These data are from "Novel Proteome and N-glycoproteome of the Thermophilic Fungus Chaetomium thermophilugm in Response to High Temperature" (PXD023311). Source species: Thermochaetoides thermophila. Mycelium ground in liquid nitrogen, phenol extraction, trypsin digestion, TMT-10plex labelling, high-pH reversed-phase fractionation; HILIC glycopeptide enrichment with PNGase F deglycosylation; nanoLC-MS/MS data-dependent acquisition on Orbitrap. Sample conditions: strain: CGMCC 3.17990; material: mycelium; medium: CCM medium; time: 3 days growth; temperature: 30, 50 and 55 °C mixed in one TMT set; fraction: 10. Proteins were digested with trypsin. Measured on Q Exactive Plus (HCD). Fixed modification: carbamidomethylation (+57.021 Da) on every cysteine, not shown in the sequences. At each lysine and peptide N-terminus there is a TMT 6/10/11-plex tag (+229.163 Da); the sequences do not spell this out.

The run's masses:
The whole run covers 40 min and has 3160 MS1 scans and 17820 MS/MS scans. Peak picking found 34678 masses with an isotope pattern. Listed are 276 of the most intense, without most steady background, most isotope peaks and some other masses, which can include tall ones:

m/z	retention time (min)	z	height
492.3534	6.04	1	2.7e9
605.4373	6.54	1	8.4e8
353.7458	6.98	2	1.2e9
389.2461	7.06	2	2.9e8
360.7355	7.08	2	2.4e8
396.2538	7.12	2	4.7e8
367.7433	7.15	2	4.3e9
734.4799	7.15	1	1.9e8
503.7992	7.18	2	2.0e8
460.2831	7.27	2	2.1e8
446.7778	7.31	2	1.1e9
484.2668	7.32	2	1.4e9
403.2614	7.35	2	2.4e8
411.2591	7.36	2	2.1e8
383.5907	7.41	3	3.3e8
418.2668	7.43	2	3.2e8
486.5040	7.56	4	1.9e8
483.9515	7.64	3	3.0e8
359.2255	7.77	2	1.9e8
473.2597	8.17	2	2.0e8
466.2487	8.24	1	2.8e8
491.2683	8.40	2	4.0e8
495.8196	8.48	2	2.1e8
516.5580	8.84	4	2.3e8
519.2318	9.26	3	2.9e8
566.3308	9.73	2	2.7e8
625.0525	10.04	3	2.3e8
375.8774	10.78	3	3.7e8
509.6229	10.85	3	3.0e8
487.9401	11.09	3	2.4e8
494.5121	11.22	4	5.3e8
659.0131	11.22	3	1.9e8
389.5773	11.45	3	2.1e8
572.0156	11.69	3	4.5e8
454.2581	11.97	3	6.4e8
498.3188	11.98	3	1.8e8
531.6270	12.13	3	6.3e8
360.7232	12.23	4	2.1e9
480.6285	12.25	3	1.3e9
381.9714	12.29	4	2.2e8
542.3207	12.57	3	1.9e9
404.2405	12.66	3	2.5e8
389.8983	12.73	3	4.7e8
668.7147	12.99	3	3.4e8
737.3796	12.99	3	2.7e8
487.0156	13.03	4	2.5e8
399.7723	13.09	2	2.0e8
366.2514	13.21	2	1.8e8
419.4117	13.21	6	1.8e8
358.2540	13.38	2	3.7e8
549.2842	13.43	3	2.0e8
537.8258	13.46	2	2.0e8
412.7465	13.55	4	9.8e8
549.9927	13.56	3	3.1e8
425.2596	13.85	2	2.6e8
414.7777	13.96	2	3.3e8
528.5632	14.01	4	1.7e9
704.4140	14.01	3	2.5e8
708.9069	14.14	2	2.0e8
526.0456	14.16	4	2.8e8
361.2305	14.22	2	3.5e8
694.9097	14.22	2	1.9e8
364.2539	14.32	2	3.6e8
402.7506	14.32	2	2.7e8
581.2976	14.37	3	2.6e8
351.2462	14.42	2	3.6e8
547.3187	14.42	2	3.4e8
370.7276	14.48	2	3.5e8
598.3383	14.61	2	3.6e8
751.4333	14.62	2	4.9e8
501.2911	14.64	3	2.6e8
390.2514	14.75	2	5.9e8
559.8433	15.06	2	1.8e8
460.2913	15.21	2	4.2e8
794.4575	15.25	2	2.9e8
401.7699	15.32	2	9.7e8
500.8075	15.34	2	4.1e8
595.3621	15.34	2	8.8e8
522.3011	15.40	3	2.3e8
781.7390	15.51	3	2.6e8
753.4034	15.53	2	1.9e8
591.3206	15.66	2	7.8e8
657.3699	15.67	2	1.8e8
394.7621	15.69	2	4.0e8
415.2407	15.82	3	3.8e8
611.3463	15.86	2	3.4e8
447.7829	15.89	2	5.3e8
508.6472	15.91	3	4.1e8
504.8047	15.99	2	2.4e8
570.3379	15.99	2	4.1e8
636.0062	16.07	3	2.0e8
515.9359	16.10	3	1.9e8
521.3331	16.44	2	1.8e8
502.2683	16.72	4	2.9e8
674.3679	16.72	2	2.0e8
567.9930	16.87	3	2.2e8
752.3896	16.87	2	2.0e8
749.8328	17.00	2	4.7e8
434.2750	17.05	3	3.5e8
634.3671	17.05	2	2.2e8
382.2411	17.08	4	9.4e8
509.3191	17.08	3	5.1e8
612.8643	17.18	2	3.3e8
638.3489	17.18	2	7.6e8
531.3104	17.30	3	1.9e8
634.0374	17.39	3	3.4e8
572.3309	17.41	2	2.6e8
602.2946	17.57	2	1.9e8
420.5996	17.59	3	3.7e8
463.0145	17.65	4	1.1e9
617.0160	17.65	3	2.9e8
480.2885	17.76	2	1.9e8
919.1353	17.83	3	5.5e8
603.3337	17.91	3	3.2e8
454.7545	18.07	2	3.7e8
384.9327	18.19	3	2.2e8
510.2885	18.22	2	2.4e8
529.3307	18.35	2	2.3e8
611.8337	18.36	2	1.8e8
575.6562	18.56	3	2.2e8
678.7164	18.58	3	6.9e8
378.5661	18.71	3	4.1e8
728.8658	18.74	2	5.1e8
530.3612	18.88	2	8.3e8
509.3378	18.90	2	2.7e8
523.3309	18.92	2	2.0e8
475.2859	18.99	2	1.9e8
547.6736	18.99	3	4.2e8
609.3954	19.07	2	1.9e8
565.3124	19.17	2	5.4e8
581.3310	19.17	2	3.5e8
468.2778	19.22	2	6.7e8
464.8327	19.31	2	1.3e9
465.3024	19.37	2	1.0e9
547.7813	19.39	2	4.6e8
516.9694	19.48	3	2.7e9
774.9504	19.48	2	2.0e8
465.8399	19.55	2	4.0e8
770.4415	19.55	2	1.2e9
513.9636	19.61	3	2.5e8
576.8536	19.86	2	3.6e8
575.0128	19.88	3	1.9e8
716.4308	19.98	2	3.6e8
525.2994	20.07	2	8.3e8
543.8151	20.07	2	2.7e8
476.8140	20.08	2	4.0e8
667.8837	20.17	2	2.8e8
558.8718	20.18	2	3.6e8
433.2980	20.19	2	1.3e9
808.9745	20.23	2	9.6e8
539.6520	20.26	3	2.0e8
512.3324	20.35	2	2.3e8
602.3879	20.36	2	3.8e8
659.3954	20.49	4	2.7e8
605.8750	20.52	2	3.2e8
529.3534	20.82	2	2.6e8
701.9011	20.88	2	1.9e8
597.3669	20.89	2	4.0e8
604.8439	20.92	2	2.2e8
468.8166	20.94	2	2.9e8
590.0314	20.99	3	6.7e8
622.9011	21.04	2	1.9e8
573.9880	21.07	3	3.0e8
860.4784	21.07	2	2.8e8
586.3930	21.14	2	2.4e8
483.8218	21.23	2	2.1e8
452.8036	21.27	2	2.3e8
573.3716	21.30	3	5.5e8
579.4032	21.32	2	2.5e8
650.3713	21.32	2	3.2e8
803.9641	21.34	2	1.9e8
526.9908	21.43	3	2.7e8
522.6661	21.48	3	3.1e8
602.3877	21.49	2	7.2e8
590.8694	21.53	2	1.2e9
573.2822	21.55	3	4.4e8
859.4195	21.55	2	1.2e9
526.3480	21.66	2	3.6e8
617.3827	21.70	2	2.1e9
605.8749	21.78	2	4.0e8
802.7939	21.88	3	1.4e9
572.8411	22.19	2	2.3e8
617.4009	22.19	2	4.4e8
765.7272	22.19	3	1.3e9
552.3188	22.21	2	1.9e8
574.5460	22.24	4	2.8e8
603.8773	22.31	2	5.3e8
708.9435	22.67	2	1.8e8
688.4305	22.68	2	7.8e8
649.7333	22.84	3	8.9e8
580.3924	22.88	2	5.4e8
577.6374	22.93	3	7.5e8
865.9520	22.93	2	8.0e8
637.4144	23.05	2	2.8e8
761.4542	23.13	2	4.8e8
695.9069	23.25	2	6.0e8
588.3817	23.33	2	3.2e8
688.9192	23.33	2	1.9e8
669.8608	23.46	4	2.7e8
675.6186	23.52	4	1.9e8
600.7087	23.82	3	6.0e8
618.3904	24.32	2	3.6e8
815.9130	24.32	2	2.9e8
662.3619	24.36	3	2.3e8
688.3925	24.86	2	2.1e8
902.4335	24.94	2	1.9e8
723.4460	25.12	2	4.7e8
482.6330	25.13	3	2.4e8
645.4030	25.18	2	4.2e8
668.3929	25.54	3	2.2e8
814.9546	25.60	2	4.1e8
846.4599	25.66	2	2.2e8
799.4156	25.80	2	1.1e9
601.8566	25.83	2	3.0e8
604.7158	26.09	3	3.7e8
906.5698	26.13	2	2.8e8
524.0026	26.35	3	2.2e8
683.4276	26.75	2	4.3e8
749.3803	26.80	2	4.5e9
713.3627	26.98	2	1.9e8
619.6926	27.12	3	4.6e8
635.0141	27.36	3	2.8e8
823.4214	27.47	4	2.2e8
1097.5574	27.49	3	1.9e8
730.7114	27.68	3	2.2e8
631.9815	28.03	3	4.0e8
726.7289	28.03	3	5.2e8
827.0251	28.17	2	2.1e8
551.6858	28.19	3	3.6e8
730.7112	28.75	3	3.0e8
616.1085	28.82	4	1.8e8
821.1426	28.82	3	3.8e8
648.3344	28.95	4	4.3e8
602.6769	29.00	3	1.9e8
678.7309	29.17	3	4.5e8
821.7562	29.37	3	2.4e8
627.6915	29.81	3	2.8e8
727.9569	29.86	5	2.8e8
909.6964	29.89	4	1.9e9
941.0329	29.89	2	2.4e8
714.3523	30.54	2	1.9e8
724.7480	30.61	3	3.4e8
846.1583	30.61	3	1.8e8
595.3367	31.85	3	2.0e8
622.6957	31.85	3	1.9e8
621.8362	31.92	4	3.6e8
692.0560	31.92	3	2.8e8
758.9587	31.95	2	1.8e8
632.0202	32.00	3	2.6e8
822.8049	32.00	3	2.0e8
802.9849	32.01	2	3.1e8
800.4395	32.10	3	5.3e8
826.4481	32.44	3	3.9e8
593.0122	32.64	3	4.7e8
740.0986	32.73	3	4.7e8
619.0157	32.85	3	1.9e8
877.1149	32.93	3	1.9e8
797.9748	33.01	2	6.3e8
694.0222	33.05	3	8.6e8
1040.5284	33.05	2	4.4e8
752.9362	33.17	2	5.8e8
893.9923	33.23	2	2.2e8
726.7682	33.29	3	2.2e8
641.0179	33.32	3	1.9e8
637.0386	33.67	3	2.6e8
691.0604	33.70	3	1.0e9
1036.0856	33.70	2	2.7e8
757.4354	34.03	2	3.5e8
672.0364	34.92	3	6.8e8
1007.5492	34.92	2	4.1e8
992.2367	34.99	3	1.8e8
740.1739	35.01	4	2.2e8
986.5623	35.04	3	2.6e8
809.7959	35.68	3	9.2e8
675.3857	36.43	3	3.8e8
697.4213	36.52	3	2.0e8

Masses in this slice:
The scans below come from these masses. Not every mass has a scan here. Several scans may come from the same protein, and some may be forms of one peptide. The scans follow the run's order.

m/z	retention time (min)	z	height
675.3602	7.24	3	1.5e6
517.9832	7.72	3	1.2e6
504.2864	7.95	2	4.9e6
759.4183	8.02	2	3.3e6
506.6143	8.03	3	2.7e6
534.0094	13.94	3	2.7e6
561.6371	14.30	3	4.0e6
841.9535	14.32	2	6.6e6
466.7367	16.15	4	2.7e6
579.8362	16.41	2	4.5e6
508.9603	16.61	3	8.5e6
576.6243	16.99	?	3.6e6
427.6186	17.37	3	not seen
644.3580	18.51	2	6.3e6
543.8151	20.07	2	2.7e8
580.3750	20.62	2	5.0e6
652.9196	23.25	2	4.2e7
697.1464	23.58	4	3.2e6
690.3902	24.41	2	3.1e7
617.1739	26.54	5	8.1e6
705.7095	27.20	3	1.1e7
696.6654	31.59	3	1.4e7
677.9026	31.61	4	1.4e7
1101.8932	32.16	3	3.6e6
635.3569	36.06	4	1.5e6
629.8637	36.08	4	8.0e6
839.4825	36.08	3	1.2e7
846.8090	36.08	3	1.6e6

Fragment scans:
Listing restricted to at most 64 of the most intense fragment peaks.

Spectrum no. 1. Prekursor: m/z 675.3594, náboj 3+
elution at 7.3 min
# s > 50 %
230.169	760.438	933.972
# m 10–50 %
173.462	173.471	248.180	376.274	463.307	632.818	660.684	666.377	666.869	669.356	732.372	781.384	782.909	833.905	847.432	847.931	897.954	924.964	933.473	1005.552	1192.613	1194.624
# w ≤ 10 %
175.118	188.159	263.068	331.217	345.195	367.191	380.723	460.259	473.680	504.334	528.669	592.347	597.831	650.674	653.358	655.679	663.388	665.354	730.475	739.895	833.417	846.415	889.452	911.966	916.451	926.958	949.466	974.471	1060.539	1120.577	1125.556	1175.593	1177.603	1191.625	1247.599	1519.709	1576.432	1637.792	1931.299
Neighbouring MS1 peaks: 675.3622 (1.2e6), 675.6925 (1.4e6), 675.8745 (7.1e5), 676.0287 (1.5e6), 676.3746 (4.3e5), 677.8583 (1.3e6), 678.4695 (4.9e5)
Putative peptide: TESNATTSSRPAESK
ID confidence: 99%
Interpreted peaks: y5 760.44 | whole tag 230.17 | b10²⁺ 632.82 | parent-H2O³⁺ 669.36 | y14²⁺ isotope 847.93 | y13²⁺ 782.91 | y2 463.31 | b13²⁺ 781.38 | y14²⁺ 847.43 | b5 732.37 | y1 376.27 | y3 592.35 | b2 460.26 | b1 331.22 | y5²⁺ 380.72 | b6 833.42 | b10-NH3 1247.60 | b7-H2O 916.45 | y4 663.39

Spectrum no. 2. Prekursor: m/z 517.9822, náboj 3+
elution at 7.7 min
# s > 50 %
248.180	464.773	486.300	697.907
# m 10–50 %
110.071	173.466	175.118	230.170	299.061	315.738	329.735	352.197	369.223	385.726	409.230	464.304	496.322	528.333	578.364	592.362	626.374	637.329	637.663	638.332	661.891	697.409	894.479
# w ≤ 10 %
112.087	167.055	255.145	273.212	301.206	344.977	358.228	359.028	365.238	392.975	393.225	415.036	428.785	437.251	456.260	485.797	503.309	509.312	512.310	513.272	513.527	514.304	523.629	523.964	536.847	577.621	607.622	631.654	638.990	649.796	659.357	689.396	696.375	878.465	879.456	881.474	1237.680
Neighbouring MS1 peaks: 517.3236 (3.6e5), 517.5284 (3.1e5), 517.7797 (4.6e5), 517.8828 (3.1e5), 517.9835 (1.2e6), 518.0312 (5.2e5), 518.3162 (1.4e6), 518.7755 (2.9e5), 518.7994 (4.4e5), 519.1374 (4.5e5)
Putative peptide: AKPTAQQPPR
ID confidence: 99%
Interpreted peaks: b7²⁺ 592.36 | whole tag 230.17 | y8 894.48 | b6²⁺ 528.33 | y1 175.12 | b2²⁺ 329.74 | y3-NH3 352.20 | b5²⁺ 464.30 | y3 369.22 | y9²⁺ 626.37 | b4²⁺ 428.79 | b1 301.21 | parent-NH3³⁺ 512.31 | a1 273.21 | y6 696.38 | R-NH3 immonium 112.09 | y2-NH3 255.15

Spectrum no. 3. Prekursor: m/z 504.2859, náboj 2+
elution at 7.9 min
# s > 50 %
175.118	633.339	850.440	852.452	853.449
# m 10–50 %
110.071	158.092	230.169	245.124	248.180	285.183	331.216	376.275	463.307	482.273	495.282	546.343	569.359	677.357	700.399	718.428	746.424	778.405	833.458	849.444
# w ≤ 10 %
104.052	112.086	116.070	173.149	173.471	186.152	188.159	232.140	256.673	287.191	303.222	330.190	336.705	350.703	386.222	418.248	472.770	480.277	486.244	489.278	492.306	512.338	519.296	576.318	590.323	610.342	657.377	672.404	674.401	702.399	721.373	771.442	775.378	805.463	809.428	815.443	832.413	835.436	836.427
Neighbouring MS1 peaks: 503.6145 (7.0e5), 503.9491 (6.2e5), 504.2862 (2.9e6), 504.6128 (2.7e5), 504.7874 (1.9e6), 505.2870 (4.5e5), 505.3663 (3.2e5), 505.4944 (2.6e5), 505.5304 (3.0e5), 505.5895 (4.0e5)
Putative peptide: TSTGGLSR
ID confidence: 99%
Interpreted peaks: b5 633.34 | y1 175.12 | b6 746.42 | whole tag 230.17 | parent-H2O²⁺ 495.28 | y7 677.36 | b7 833.46 | y2-NH3 245.12 | a6 718.43 | y1-NH3 158.09 | b1 331.22 | y5 489.28 | y6 590.32 | R-NH3 immonium 112.09 | b4 576.32 | a1 303.22 | a7 805.46 | b2 418.25 | b3 519.30 | b7-H2O 815.44

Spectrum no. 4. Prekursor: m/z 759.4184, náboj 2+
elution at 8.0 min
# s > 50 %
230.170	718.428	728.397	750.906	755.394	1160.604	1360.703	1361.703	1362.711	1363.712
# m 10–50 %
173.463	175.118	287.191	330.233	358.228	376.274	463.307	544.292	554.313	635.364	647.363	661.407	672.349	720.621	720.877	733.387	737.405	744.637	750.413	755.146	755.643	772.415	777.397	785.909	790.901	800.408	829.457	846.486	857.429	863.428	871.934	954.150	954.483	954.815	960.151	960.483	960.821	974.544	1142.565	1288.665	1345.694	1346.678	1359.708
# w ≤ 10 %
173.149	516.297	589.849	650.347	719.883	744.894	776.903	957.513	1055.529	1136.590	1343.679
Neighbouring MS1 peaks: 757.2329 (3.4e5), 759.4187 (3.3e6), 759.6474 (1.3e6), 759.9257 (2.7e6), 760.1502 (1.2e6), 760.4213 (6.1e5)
Putative peptide: QGEQQGPTSK
ID confidence: 99%
Interpreted peaks: parent-NH3²⁺ 750.91 | whole tag 230.17 | y5 718.43 | y9 1160.60 | b5 800.41 | b1 358.23 | b3 544.29 | parent-H2O²⁺ 750.41 | y4 661.41 | b4 672.35 | y7 974.54 | b6 857.43 | y1 376.27 | b7 954.48 | y6 846.49 | a1 330.23 | y2 463.31 | y6-NH3 829.46 | a5 772.42 | b9 1142.57 | b8 1055.53 | y7-NH3 957.51 | a3 516.30

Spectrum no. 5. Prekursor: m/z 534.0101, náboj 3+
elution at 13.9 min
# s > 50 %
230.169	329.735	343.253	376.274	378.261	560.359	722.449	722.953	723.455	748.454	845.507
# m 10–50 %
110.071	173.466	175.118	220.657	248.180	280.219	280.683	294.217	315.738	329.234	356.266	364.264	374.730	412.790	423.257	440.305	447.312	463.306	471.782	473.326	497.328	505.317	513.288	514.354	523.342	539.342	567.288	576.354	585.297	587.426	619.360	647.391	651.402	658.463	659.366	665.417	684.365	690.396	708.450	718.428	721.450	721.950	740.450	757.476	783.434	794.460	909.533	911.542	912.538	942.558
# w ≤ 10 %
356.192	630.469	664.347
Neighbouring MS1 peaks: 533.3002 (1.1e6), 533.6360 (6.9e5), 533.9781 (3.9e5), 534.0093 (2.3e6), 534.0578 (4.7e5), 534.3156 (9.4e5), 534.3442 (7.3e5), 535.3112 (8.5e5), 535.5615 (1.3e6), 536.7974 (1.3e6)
Putative peptide: KAPPPQFK
ID confidence: 99%
Interpreted peaks: y4 748.45 | y1 376.27 | b2²⁺ 329.74 | whole tag 230.17 | b3²⁺ 378.26 | y5 845.51 | b2 658.46 | y5²⁺ 423.26 | y2 523.34 | y6²⁺ 471.78 | b1 587.43 | y6 942.56 | b1²⁺ 294.22 | int(PPPQF) 567.29 | y3 651.40 | b6²⁺ 539.34 | y4²⁺ 374.73 | a2 630.47

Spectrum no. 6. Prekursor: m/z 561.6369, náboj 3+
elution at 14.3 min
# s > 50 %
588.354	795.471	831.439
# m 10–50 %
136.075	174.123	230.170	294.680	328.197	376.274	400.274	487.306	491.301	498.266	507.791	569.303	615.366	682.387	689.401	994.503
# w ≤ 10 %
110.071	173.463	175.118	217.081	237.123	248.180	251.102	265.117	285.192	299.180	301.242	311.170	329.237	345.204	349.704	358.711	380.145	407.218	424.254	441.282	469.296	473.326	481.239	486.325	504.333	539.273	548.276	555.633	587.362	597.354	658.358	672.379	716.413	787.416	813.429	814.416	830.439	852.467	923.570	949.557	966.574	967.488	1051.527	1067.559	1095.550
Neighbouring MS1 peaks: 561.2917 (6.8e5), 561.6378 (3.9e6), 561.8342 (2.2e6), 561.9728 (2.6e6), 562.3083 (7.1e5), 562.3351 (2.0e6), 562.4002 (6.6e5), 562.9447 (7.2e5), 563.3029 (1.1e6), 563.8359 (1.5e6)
Putative peptide: VASQTDYTPDK
ID confidence: 99%
Interpreted peaks: y3 588.35 | b6 831.44 | Y immonium 136.08 | y1 376.27 | y3²⁺ 294.68 | y2 491.30 | b4 615.37 | whole tag 230.17 | b2 400.27 | b7 994.50 | y4 689.40 | b3 487.31 | b5 716.41 | b1 329.24 | b8 1095.55 | int(TD) 217.08 | b3-H2O 469.30 | y4²⁺ 345.20 | int(YT) 265.12 | b6-NH3 814.42 | int(YT-CO) 237.12 | b6-H2O 813.43 | y5 852.47 | int(TDY) 380.15 | y6 967.49 | parent-H2O³⁺ 555.63 | a8 1067.56 | y4-NH3 672.38 | a1 301.24 | b4-H2O 597.35

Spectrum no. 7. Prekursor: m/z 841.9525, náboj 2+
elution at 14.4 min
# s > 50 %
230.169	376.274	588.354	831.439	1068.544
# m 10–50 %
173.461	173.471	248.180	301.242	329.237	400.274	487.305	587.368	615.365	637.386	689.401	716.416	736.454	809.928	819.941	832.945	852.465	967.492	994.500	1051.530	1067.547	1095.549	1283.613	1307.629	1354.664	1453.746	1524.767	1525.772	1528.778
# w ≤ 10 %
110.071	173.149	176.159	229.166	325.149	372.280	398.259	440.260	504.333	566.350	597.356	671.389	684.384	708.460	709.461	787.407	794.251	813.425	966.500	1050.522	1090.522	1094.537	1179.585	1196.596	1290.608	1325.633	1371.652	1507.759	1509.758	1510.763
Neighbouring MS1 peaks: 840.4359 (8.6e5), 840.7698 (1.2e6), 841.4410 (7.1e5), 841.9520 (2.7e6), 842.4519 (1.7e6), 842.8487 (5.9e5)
Same neutral mass as scan 6, at another charge and at about the same time. Recurring here: scan 6's b6, b7, b8, y1, y3, y4, y5 and y6.
Putative peptide: VASQTDYTPDK
ID confidence: 99%
Interpreted peaks: y3 588.35 | b6 831.44 | y1 376.27 | whole tag 230.17 | y7 1068.54 | b1 329.24 | y5 852.47 | b8 1095.55 | b10 1307.63 | y10 1354.66 | y4 689.40 | b7 994.50 | b2 400.27 | a1 301.24 | parent-H2O²⁺ 832.95 | y6 967.49 | b4 615.37 | b3 487.31 | b5 716.42 | a4 587.37 | y8 1196.60 | b4-H2O 597.36 | a2 372.28 | b6-H2O 813.43 | a7 966.50 | y4-H2O 671.39 | b10-NH3 1290.61 | y7-H2O 1050.52

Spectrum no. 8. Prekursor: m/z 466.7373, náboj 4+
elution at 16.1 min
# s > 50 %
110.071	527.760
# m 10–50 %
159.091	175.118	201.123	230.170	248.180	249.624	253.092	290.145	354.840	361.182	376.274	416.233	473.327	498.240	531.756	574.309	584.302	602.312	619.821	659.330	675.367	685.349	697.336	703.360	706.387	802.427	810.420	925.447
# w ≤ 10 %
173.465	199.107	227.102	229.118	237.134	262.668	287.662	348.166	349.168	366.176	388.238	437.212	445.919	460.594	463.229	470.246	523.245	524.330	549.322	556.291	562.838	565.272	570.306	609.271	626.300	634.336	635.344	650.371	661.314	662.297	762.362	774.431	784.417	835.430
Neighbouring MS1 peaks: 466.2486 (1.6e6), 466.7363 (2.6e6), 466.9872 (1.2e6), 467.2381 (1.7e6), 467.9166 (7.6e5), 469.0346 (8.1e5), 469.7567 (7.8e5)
Putative peptide: GEWTVHDIAQHADR
ID confidence: 99%
Interpreted peaks: H immonium 110.07 | b7²⁺ 527.76 | b4 703.36 | y3 361.18 | y1 175.12 | y4 498.24 | b2 416.23 | y9²⁺ 531.76 | y8 925.45 | b5 802.43 | b3 602.31 | int(HD) 253.09 | y6 697.34 | y7 810.42 | y9³⁺ 354.84 | y4²⁺ 249.62 | b4-H2O 685.35 | b8²⁺ 584.30 | int(TV) 201.12 | whole tag 230.17 | b9²⁺ 619.82 | W immonium 159.09 | a4 675.37 | y2 290.15 | a5 774.43 | b6²⁺ 470.25 | y5 626.30 | y8²⁺ 463.23 | y6²⁺ 349.17 | y5-NH3 609.27 | a2 388.24 | int(HDI) 366.18 | int(VH) 237.13 | y9-NH3²⁺ 523.25 | int(DI) 229.12 | int(HDIA) 437.21 | b5-H2O 784.42

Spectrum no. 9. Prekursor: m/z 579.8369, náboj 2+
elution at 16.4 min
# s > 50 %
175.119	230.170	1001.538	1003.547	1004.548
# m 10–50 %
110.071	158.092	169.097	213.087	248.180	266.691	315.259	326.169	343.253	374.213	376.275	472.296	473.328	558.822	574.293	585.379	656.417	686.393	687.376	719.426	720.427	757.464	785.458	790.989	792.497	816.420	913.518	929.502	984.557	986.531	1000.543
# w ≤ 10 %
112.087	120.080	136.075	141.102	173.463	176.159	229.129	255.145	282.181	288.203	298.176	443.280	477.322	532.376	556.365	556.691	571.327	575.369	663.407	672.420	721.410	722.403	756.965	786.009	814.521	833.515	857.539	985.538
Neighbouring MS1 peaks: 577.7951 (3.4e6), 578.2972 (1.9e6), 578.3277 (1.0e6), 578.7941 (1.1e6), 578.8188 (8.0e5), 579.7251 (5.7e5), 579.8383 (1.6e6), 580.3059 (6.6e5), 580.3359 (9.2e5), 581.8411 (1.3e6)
Putative peptide: IEIAEQAR
ID confidence: 99%
Interpreted peaks: whole tag 230.17 | y1 175.12 | b5 785.46 | y7 816.42 | b4 656.42 | b2 472.30 | b3 585.38 | b6 913.52 | y6 687.38 | y3 374.21 | b1 343.25 | a1 315.26 | y1-NH3 158.09 | y5 574.29 | a5 757.46 | b7 984.56 | y2-NH3 229.13 | parent-NH3²⁺ 571.33 | R-NH3 immonium 112.09

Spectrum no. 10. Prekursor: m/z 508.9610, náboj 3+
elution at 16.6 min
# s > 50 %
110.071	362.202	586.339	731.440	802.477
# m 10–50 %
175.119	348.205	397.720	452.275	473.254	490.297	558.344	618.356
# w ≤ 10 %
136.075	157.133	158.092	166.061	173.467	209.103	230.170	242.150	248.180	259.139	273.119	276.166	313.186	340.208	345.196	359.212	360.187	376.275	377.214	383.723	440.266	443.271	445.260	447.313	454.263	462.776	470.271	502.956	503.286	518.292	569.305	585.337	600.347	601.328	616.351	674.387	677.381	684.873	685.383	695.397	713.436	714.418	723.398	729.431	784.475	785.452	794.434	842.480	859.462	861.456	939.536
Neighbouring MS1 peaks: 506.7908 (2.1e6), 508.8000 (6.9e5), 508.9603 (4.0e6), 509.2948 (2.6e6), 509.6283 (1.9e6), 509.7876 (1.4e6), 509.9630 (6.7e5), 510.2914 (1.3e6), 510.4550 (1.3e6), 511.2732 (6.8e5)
Putative peptide: EGGIHALQLTTR
ID confidence: 99%
Interpreted peaks: b4 586.34 | H immonium 110.07 | b5²⁺ 362.20 | y7 802.48 | y6 731.44 | y5 618.36 | a4 558.34 | b6²⁺ 397.72 | b3 473.25 | y4 490.30 | y1 175.12 | y8²⁺ 470.27 | b8²⁺ 518.29 | y3 377.21 | whole tag 230.17 | y5-NH3 601.33 | b7²⁺ 454.26 | b5 723.40 | y5-H2O 600.35 | b10-H2O²⁺ 616.35 | parent-NH3³⁺ 503.29 | int(HA) 209.10 | y7-NH3 785.45 | y8 939.54 | y2 276.17 | b6 794.43 | y2-NH3 259.14 | y1-NH3 158.09 | y3-NH3 360.19 | int(LQ) 242.15 | y6-NH3 714.42 | b1 359.21 | int(ALQ) 313.19 | a3 445.26 | parent-H2O³⁺ 502.96

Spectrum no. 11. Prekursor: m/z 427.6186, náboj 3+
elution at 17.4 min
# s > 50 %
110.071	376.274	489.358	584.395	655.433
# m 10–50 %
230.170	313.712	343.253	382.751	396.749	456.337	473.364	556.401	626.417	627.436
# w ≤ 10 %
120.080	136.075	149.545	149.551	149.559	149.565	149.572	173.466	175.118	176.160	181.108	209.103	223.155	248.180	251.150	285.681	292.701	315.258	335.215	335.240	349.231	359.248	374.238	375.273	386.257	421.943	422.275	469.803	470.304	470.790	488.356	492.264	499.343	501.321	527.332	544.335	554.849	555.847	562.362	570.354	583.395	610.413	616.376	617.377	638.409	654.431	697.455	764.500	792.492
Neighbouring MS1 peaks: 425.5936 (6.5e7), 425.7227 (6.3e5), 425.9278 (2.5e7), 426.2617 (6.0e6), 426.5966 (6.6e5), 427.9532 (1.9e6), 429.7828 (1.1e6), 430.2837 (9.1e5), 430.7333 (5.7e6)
Putative peptide: LLQAHIK
ID confidence: 99%
Interpreted peaks: y2 489.36 | H immonium 110.07 | y1 376.27 | b3 584.40 | b4 655.43 | b2 456.34 | whole tag 230.17 | b1 343.25 | y3 626.42 | y3²⁺ 313.71 | a4 627.44 | b5²⁺ 396.75 | a3 556.40 | y4 697.46 | a1 315.26 | int(HI-CO) 223.16 | int(AH-CO) 181.11 | b5 792.49 | b4-NH3 638.41 | int(AH) 209.10 | int(HI) 251.15 | parent-NH3³⁺ isotope 422.28 | y4²⁺ 349.23 | y6²⁺ isotope 470.30 | y6²⁺ 469.80 | a5 764.50 | parent-NH3³⁺ 421.94 | y1-NH3 359.25

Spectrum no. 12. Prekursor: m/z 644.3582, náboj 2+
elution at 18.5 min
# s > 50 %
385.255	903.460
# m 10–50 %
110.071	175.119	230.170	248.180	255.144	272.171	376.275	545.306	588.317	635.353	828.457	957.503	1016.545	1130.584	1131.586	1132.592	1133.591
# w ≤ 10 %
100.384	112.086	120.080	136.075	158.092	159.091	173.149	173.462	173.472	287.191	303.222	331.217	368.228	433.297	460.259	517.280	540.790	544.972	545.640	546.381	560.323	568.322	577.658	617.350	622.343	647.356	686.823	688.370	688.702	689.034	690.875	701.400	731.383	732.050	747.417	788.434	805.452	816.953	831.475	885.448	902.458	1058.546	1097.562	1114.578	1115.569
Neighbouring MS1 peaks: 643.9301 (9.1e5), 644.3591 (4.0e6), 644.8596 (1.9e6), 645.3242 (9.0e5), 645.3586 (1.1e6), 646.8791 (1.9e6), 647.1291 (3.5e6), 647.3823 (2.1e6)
Putative peptide: TEGALSDLPR
ID confidence: 99%
Interpreted peaks: b7 903.46 | y3 385.26 | whole tag 230.17 | y2-NH3 255.14 | y1 175.12 | b8 1016.55 | b4 588.32 | y2 272.17 | y8 828.46 | parent-H2O²⁺ 635.35 | y9 957.50 | b5 701.40 | b2 460.26 | b1 331.22 | b7-H2O 885.45 | b6 788.43 | y1-NH3 158.09 | a1 303.22 | b3 517.28 | a4 560.32 | y3-NH3 368.23 | R-NH3 immonium 112.09

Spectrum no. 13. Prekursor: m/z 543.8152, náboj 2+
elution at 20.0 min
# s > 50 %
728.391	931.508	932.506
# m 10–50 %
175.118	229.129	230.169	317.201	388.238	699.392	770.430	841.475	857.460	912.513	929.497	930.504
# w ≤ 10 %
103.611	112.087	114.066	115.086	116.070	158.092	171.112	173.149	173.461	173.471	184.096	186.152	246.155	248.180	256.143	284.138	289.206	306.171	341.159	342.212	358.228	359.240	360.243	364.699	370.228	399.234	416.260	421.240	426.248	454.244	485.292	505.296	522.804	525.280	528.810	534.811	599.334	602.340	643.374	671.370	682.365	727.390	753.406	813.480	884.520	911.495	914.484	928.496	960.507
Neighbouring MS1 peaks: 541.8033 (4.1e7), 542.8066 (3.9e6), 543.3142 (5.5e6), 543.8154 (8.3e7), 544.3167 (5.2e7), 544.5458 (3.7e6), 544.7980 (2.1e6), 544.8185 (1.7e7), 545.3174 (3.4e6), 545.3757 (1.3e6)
Putative peptide: SAPWGLAR
ID confidence: 99%
Interpreted peaks: b5 728.39 | y1 175.12 | b6 841.48 | y6 699.39 | b2 388.24 | whole tag 230.17 | b7 912.51 | b1 317.20 | y7 770.43 | y2-NH3 229.13 | b4 671.37 | a6 813.48 | parent-H2O²⁺ 534.81 | a2 360.24 | y1-NH3 158.09 | a4 643.37 | y6-NH3 682.37 | a1 289.21 | R-NH3 immonium 112.09 | y4-NH3 399.23 | y2 246.16 | y4 416.26 | y3-NH3 342.21 | int(PWG) 341.16 | a7 884.52 | int(PWGLA) 525.28 | y5 602.34 | int(PWGL) 454.24 | int(PW) 284.14 | b2-H2O 370.23 | y7-NH3 753.41 | b3 485.29 | y3 359.24 | int(PW-CO) 256.14 | int(GL) 171.11

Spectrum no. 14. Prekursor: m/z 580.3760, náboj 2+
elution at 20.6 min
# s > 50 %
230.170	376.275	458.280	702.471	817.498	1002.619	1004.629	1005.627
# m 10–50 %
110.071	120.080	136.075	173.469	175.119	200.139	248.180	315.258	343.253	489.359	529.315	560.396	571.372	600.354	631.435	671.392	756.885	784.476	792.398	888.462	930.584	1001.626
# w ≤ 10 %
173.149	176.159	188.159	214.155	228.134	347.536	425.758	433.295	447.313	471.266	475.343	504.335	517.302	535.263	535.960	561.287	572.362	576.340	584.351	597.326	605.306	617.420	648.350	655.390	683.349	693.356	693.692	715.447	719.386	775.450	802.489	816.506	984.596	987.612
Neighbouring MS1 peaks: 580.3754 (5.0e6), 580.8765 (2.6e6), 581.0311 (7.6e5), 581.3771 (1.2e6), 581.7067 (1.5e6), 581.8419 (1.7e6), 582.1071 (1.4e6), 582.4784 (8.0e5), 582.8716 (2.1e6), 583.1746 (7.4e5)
Putative peptide: LDAAALK
ID confidence: 99%
Interpreted peaks: whole tag 230.17 | b2 458.28 | y1 376.28 | y5 702.47 | y6 817.50 | b5 671.39 | b6 784.48 | b1 343.25 | y3 560.40 | y2 489.36 | b4 600.35 | y4 631.44 | b3 529.32 | a1 315.26 | parent-H2O²⁺ 571.37 | a4 572.36

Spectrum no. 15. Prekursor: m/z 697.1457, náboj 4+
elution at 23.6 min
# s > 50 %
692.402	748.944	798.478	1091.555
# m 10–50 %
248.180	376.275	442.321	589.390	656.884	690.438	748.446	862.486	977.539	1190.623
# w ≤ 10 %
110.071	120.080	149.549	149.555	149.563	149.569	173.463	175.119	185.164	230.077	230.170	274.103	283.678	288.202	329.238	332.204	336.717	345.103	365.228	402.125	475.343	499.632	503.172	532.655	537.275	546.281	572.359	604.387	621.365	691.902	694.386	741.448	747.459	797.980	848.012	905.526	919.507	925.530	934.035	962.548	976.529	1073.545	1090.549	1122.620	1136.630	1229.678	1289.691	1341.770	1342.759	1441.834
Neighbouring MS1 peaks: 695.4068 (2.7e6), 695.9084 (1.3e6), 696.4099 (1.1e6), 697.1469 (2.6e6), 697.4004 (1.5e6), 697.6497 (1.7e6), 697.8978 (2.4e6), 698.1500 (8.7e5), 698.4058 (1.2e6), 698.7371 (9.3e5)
Putative peptide: no confident match

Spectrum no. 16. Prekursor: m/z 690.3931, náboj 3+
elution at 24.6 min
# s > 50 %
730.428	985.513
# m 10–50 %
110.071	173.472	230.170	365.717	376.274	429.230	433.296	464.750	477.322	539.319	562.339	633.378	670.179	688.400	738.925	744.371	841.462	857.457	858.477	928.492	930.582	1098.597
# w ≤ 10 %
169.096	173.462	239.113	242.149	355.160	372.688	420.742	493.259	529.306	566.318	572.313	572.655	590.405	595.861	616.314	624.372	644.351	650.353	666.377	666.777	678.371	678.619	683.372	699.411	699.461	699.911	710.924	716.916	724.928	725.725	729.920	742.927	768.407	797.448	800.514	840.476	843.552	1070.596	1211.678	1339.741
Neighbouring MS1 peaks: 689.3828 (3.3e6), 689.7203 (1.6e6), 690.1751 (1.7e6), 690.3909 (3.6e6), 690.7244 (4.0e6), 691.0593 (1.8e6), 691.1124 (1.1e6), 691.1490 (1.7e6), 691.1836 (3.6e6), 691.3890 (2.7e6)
Putative peptide: EEQQIAGLIQPAEGK
ID confidence: 99%
Interpreted peaks: y5 730.43 | b7 985.51 | b4 744.37 | b8 1098.60 | y2 433.30 | whole tag 230.17 | y3 562.34 | y4 633.38 | y6-NH3 841.46 | b6 928.49 | y1 376.27 | y5²⁺ 365.72 | b5 857.46 | b9 1211.68 | a8 1070.60 | int(QI) 242.15 | y6-H2O²⁺ 420.74 | b3 616.31 | y6-H2O 840.48 | int(PAEG) 355.16 | int(PA) 169.10 | b10 1339.74

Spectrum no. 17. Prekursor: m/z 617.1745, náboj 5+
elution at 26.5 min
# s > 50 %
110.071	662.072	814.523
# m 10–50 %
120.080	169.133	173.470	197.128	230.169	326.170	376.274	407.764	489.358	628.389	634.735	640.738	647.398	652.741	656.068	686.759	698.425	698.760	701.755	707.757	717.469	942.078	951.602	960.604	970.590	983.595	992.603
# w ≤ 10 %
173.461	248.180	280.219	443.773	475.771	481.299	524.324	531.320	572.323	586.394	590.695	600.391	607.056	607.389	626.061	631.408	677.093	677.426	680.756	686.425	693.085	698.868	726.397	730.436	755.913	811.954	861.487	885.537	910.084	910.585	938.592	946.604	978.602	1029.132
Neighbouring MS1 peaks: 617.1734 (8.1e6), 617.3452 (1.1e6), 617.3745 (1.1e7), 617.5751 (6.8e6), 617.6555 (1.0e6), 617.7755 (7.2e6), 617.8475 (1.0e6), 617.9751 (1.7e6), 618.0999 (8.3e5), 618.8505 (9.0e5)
Putative peptide: KM[+15.9949]TDIINRPILLTHFPVEIK
ID confidence: 90%
Interpreted peaks: H immonium 110.07 | y5 814.52 | b13³⁺ 662.07 | F immonium 120.08 | y1 376.27 | y2 489.36 | b13²⁺ 992.60 | y4 717.47 | int(PV-CO) 169.13 | b14³⁺ 707.76 | y5²⁺ 407.76 | int(PV) 197.13 | b13-H2O²⁺ 983.60 | b12³⁺ 628.39 | int(PVE) 326.17 | whole tag 230.17 | b12²⁺ 942.08 | y3-H2O 600.39 | b11³⁺ 590.70 | b11²⁺ 885.54 | y6²⁺ 481.30 | b4²⁺ 475.77

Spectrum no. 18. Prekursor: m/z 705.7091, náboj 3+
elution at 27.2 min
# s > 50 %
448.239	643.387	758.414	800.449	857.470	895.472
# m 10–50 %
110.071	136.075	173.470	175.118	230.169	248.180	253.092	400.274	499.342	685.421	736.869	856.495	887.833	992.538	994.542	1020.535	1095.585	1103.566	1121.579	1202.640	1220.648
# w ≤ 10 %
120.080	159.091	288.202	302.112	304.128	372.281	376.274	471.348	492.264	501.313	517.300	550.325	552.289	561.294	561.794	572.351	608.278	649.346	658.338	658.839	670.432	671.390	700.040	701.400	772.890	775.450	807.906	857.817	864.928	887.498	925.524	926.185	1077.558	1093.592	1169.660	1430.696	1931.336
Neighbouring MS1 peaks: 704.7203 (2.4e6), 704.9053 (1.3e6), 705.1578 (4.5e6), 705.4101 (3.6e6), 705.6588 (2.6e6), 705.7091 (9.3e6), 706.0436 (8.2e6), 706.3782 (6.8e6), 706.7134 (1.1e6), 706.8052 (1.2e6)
Putative peptide: GLVWDGYTVHDAANVLR
ID confidence: 99%
Interpreted peaks: y8 895.47 | y7 758.41 | b6 857.47 | y6 643.39 | b5 800.45 | y8²⁺ 448.24 | Y immonium 136.08 | b3 499.34 | H immonium 110.07 | b8 1121.58 | y9 994.54 | b8-H2O 1103.57 | b7 1020.54 | y1 175.12 | whole tag 230.17 | b2 400.27 | b9 1220.65 | y10 1095.59 | int(HD) 253.09 | a7 992.54 | b4 685.42 | b11²⁺ 736.87 | b9-H2O 1202.64 | W immonium 159.09 | y12²⁺ isotope 658.84 | y12²⁺ 658.34 | y5 572.35 | int(WD) 302.11 | parent-NH3³⁺ 700.04 | b14²⁺ 864.93 | b13²⁺ 807.91 | y4 501.31 | a8 1093.59 | a3 471.35 | a2 372.28 | y2 288.20 | y13 1430.70

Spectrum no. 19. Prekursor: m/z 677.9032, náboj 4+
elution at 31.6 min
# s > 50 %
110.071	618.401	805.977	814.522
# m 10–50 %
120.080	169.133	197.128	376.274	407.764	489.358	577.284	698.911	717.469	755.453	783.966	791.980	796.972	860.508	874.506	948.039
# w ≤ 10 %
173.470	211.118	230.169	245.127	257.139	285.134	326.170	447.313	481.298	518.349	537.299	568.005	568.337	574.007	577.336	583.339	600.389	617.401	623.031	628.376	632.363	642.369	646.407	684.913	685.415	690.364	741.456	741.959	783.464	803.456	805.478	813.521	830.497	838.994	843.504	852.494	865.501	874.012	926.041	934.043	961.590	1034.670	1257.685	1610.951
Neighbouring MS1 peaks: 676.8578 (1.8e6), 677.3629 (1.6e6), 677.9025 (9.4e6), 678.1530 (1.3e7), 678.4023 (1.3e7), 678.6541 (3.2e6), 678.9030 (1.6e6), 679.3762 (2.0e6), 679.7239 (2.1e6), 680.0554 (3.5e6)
Compared with scan 17, the neutral mass is about 373.25 Da lighter. Shared peaks include scan 17's y1, y2, y4, y5, y5²⁺ and y6²⁺. Moved by the same mass, divided by the ion's charge: that scan's b11²⁺ to 698.91 (b10²⁺ here), b12²⁺ to 755.45 (b11²⁺ here), b13²⁺ to 805.98 (b12²⁺ here), b14³⁺ to 583.34 (b13³⁺ here).
Putative peptide: MTDIINRPILLTHFPVEIK
ID confidence: 99%
Interpreted peaks: y5 814.52 | b12²⁺ 805.98 | H immonium 110.07 | y3 618.40 | b13²⁺ 874.51 | b12-H2O²⁺ 796.97 | b11²⁺ 755.45 | y1 376.27 | y2 489.36 | y4 717.47 | y5²⁺ 407.76 | int(PV-CO) 169.13 | b10²⁺ 698.91 | F immonium 120.08 | b14²⁺ 948.04 | b3 577.28 | int(PV) 197.13 | b13³⁺ 583.34 | int(PVE) 326.17 | b13-H2O²⁺ 865.50 | y6 961.59 | whole tag 230.17 | y6²⁺ 481.30 | b9²⁺ 642.37 | y3-H2O 600.39 | b12 1610.95 | b7²⁺ 537.30 | b4 690.36 | b14³⁺ 632.36 | int(HF-CO) 257.14 | int(HF) 285.13 | b5 803.46 | int(FP) 245.13 | y18³⁺ 783.46

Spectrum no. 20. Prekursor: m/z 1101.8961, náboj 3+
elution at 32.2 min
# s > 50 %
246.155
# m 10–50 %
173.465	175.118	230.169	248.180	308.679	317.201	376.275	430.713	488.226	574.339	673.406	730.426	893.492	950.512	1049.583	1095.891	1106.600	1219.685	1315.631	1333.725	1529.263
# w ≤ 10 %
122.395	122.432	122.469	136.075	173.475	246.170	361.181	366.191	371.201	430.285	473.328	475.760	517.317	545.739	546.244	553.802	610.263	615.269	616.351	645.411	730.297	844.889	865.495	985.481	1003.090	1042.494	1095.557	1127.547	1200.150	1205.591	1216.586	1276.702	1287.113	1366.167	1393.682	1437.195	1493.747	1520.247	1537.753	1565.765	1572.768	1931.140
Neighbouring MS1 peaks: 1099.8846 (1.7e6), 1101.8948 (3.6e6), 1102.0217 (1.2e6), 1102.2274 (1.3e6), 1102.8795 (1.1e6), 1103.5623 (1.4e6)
Putative peptide: SLSGVGYGVGIGGPLAGLVAEEDDEDRVDAR picked at isotope +1
ID confidence: 99%
Interpreted peaks: y2 246.16 | b29²⁺ 1529.26 | y5²⁺ 308.68 | whole tag 230.17 | b5 673.41 | b10 1106.60 | parent-NH3³⁺ 1095.89 | y7²⁺ 430.71 | b8 950.51 | y1 175.12 | y8²⁺ 488.23 | b9 1049.58 | b6 730.43 | b7 893.49 | b1 317.20 | b13 1333.73 | b11 1219.69 | b4 574.34 | y26²⁺ 1315.63 | b2 430.29 | y22²⁺ 1127.55 | y20²⁺ 1042.49 | a5 645.41 | b12 1276.70 | y6²⁺ 366.19 | y24²⁺ 1205.59 | parent-H2O³⁺ 1095.56 | b3 517.32 | y15²⁺ 844.89 | y5 616.35 | y29²⁺ 1437.20 | y28²⁺ 1393.68 | int(DRV) 371.20 | y18²⁺ 985.48 | y9²⁺ isotope 546.24 | b29-H2O²⁺ 1520.25 | y25²⁺ 1287.11 | Y immonium 136.08 | y30²⁺ 1493.75 | a7 865.50 | y3 361.18 | y10²⁺ 610.26 | y9²⁺ 545.74

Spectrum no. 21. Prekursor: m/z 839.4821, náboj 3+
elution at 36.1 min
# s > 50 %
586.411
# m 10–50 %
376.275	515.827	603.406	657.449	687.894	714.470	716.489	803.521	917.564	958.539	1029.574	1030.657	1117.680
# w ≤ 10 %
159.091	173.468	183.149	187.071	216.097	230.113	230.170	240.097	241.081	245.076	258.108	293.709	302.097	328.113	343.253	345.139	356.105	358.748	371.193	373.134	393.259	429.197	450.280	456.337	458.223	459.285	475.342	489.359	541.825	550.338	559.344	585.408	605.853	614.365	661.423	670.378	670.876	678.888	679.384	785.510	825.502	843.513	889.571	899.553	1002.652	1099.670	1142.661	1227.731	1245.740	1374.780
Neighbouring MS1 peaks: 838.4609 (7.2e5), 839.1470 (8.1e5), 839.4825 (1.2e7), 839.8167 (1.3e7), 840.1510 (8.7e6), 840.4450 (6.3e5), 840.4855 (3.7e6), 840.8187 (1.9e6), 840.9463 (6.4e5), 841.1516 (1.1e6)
Putative peptide: LIFLSNLSQELADEGAPLK
ID confidence: 99%
Interpreted peaks: y3 586.41 | b6 917.56 | y5 714.47 | y1 376.28 | b7 1030.66 | b4 716.49 | y7 958.54 | b8 1117.68 | b3 603.41 | b5 803.52 | y8 1029.57 | y4 657.45 | y6 843.51 | int(QE) 258.11 | int(SQE) 345.14 | b10 1374.78 | b2 456.34 | y2 489.36 | whole tag 230.17 | int(SQ) 216.10 | y3²⁺ 293.71 | b8-H2O 1099.67 | b6-H2O 899.55 | b5-H2O 785.51 | b1 343.25 | y6-H2O 825.50 | b9 1245.74 | y9 1142.66 | int(DEG) 302.10 | b9-H2O 1227.73 | int(QE-CO) 230.11 | int(AD) 187.07 | a7 1002.65 | int(DE) 245.08 | a6 889.57 | int(LSQE) 458.22 | int(ADEG) 373.13 | int(QEL) 371.19 | int(QE-H2O) 240.10 | int(ELAD) 429.20

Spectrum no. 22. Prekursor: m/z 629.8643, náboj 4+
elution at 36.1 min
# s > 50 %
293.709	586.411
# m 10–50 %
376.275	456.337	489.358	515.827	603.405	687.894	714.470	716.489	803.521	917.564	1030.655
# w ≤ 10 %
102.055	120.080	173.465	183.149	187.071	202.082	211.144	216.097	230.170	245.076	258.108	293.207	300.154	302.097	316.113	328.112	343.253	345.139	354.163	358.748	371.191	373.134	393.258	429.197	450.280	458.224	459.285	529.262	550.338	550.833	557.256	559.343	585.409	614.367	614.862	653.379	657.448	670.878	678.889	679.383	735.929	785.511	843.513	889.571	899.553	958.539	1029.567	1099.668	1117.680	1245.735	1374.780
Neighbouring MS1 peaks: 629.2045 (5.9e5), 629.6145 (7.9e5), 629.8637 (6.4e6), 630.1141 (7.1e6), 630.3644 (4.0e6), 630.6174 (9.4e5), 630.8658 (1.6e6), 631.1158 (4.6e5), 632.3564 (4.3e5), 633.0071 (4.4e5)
The same neutral mass as scan 21, in a different charge state and at about the same time. Recurring here: that scan's y2, y3, y3²⁺, y4, y5, y6, y7 and y8.
Putative peptide: LIFLSNLSQELADEGAPLK
ID confidence: 99%
Interpreted peaks: y3 586.41 | y3²⁺ 293.71 | y1 376.28 | b6 917.56 | y2 489.36 | b3 603.41 | b4 716.49 | b7 1030.66 | b5 803.52 | b2 456.34 | y5 714.47 | int(PL-CO) 183.15 | b5-H2O 785.51 | b8 1117.68 | int(SQE) 345.14 | int(QE) 258.11 | b6-H2O 899.55 | y7 958.54 | int(DEG) 302.10 | int(DE) 245.08 | int(SQ) 216.10 | whole tag 230.17 | y4 657.45 | b1 343.25 | int(AD) 187.07 | y6 843.51 | y8 1029.57 | b10 1374.78 | int(PL) 211.14 | b8-H2O 1099.67 | F immonium 120.08 | int(SN) 202.08 | b9 1245.74 | int(QEL) 371.19 | int(ADEG) 373.13 | a6 889.57 | int(LSQE) 458.22 | E immonium 102.06 | int(ELAD) 429.20 | int(LAD) 300.15 | int(ADE) 316.11

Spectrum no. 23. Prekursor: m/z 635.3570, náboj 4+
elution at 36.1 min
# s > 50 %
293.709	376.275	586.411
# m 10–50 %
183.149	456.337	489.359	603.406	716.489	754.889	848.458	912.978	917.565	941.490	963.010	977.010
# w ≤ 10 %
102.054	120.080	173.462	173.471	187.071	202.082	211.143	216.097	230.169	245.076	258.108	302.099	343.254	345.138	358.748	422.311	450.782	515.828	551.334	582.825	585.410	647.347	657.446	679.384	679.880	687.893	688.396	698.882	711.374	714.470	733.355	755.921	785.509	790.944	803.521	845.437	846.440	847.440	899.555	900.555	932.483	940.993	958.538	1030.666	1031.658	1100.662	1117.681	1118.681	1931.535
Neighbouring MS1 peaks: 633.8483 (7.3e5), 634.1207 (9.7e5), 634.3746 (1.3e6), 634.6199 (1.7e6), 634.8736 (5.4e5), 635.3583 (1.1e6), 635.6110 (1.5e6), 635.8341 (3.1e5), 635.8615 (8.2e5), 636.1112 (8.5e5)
Relative to scan 22, the neutral mass is about 21.97 Da heavier. Recurring here: that scan's b8, y1, y2, y3, y3²⁺, y4, y5 and y7.
Putative peptide: LIFLSNLSQELADEGAPLK and a sodium ion in place of a proton (+21.982 Da), position not fixed by the fragments
ID confidence: 90%
Interpreted peaks: y3 586.41 | y3²⁺ 293.71 | y1 376.28 | y2 489.36 | b3 603.41 | b6 917.57 | b4 716.49 | int(PL-CO) 183.15 | b2 456.34 | y12²⁺ 754.89 | b5 803.52 | whole tag 230.17 | b5-H2O 785.51 | F immonium 120.08 | b1 343.25 | int(PL) 211.14 | y11²⁺ 711.37 | y5 714.47 | int(DEG) 302.10 | int(EGA) 258.11 | int(DE) 245.08 | y7 958.54 | E immonium 102.05 | b8 1117.68 | int(SQ) 216.10 | b6-H2O 899.56 | int(SN) 202.08 | int(AD) 187.07 | y10²⁺ 647.35 | y4 657.45 | b8-NH3 1100.66

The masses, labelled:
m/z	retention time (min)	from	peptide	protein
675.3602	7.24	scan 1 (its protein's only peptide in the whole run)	TESNATTSSRPAESK	Uncharacterized protein (G0S9Q0) (rests on one peptide)
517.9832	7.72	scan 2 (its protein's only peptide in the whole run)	AKPTAQQPPR	N-glycosylation protein EOS1 (G0S114) (rests on one peptide)
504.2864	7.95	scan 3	TSTGGLSR	Putative GTPase-activating protein (G0SFI1)
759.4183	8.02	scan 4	QGEQQGPTSK	Vacuolar protein sorting-associated protein 17 (G0S876)
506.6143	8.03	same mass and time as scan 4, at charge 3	QGEQQGPTSK	Vacuolar protein sorting-associated protein 17 (G0S876)
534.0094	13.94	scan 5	KAPPPQFK	Vacuolar protein sorting-associated protein 17 (G0S876)
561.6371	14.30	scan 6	VASQTDYTPDK	Putative ubiquitin fusion degradation protein (G0RZ35)
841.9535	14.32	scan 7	VASQTDYTPDK	Putative ubiquitin fusion degradation protein (G0RZ35)
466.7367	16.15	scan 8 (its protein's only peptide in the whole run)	GEWTVHDIAQHADR	Nudix hydrolase domain-containing protein (G0S8S3) (rests on one peptide)
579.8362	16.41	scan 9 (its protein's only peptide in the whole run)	IEIAEQAR	protein-tyrosine-phosphatase (G0RYS2) (rests on one peptide)
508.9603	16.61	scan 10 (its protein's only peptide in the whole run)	EGGIHALQLTTR	Bola-like protein (G0SCU2) (rests on one peptide)
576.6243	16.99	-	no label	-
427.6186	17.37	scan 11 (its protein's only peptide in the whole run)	LLQAHIK	Uncharacterized protein (G0SDB8) (rests on one peptide)
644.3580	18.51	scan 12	TEGALSDLPR	Serine-type endopeptidase-like protein (G0RZZ4)
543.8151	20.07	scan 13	SAPWGLAR	Serine-type endopeptidase-like protein (G0RZZ4)
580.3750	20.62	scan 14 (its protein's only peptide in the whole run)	LDAAALK	DNA mismatch repair protein msh2-like protein (G0S2B1) (rests on one peptide)
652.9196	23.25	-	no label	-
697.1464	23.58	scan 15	no label	-
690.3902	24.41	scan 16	EEQQIAGLIQPAEGK	Putative GTPase-activating protein (G0SFI1)
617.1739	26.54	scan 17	KM[+15.9949]TDIINRPILLTHFPVEIK	asparagine--tRNA ligase (G0SHG6)
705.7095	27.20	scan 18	GLVWDGYTVHDAANVLR	Putative GTPase-activating protein (G0SFI1)
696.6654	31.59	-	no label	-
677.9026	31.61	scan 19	MTDIINRPILLTHFPVEIK	asparagine--tRNA ligase (G0SHG6)
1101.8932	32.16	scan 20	SLSGVGYGVGIGGPLAGLVAEEDDEDRVDAR picked at isotope +1	Vacuolar protein sorting-associated protein 17 (G0S876)
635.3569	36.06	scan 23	LIFLSNLSQELADEGAPLK + a sodium ion in place of a proton (+21.982 Da) (site open)	Putative ubiquitin fusion degradation protein (G0RZ35)
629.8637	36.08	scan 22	LIFLSNLSQELADEGAPLK	Putative ubiquitin fusion degradation protein (G0RZ35)
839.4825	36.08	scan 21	LIFLSNLSQELADEGAPLK	Putative ubiquitin fusion degradation protein (G0RZ35)
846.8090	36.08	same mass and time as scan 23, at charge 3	LIFLSNLSQELADEGAPLK, carrying a sodium ion in place of a proton (+21.982 Da) at an undetermined site	Putative ubiquitin fusion degradation protein (G0RZ35)

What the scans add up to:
- Scans 3, 16 and 18: 3 peptides of Putative GTPase-activating protein (CTHT_0070910, G0SFI1, Chaetomium thermophilum). These scans cover residues 190-206, 404-411 and 810-824 of its 896 residues.
- Scans 4, 5 and 20: 3 peptides of Vacuolar protein sorting-associated protein 17 (CTHT_0037840, G0S876, Chaetomium thermophilum). These scans cover residues 97-106, 156-163 and 602-632 of its 643 residues.
- Scans 6, 7, 21, 22 and 23: 2 peptides of Putative ubiquitin fusion degradation protein (CTHT_0001560, G0RZ35, Chaetomium thermophilum). These scans cover residues 163-181 and 627-637 of its 1104 residues.
- Scans 12 and 13: 2 peptides of Serine-type endopeptidase-like protein (CTHT_0008160, G0RZZ4, Chaetomium thermophilum). These scans cover residues 153-160 and 432-441 of its 532 residues.
- Scans 17 and 19: 2 peptides of asparagine--tRNA ligase (CTHT_0069950, G0SHG6, Chaetomium thermophilum). These scans cover residues 465-484 of its 587 residues.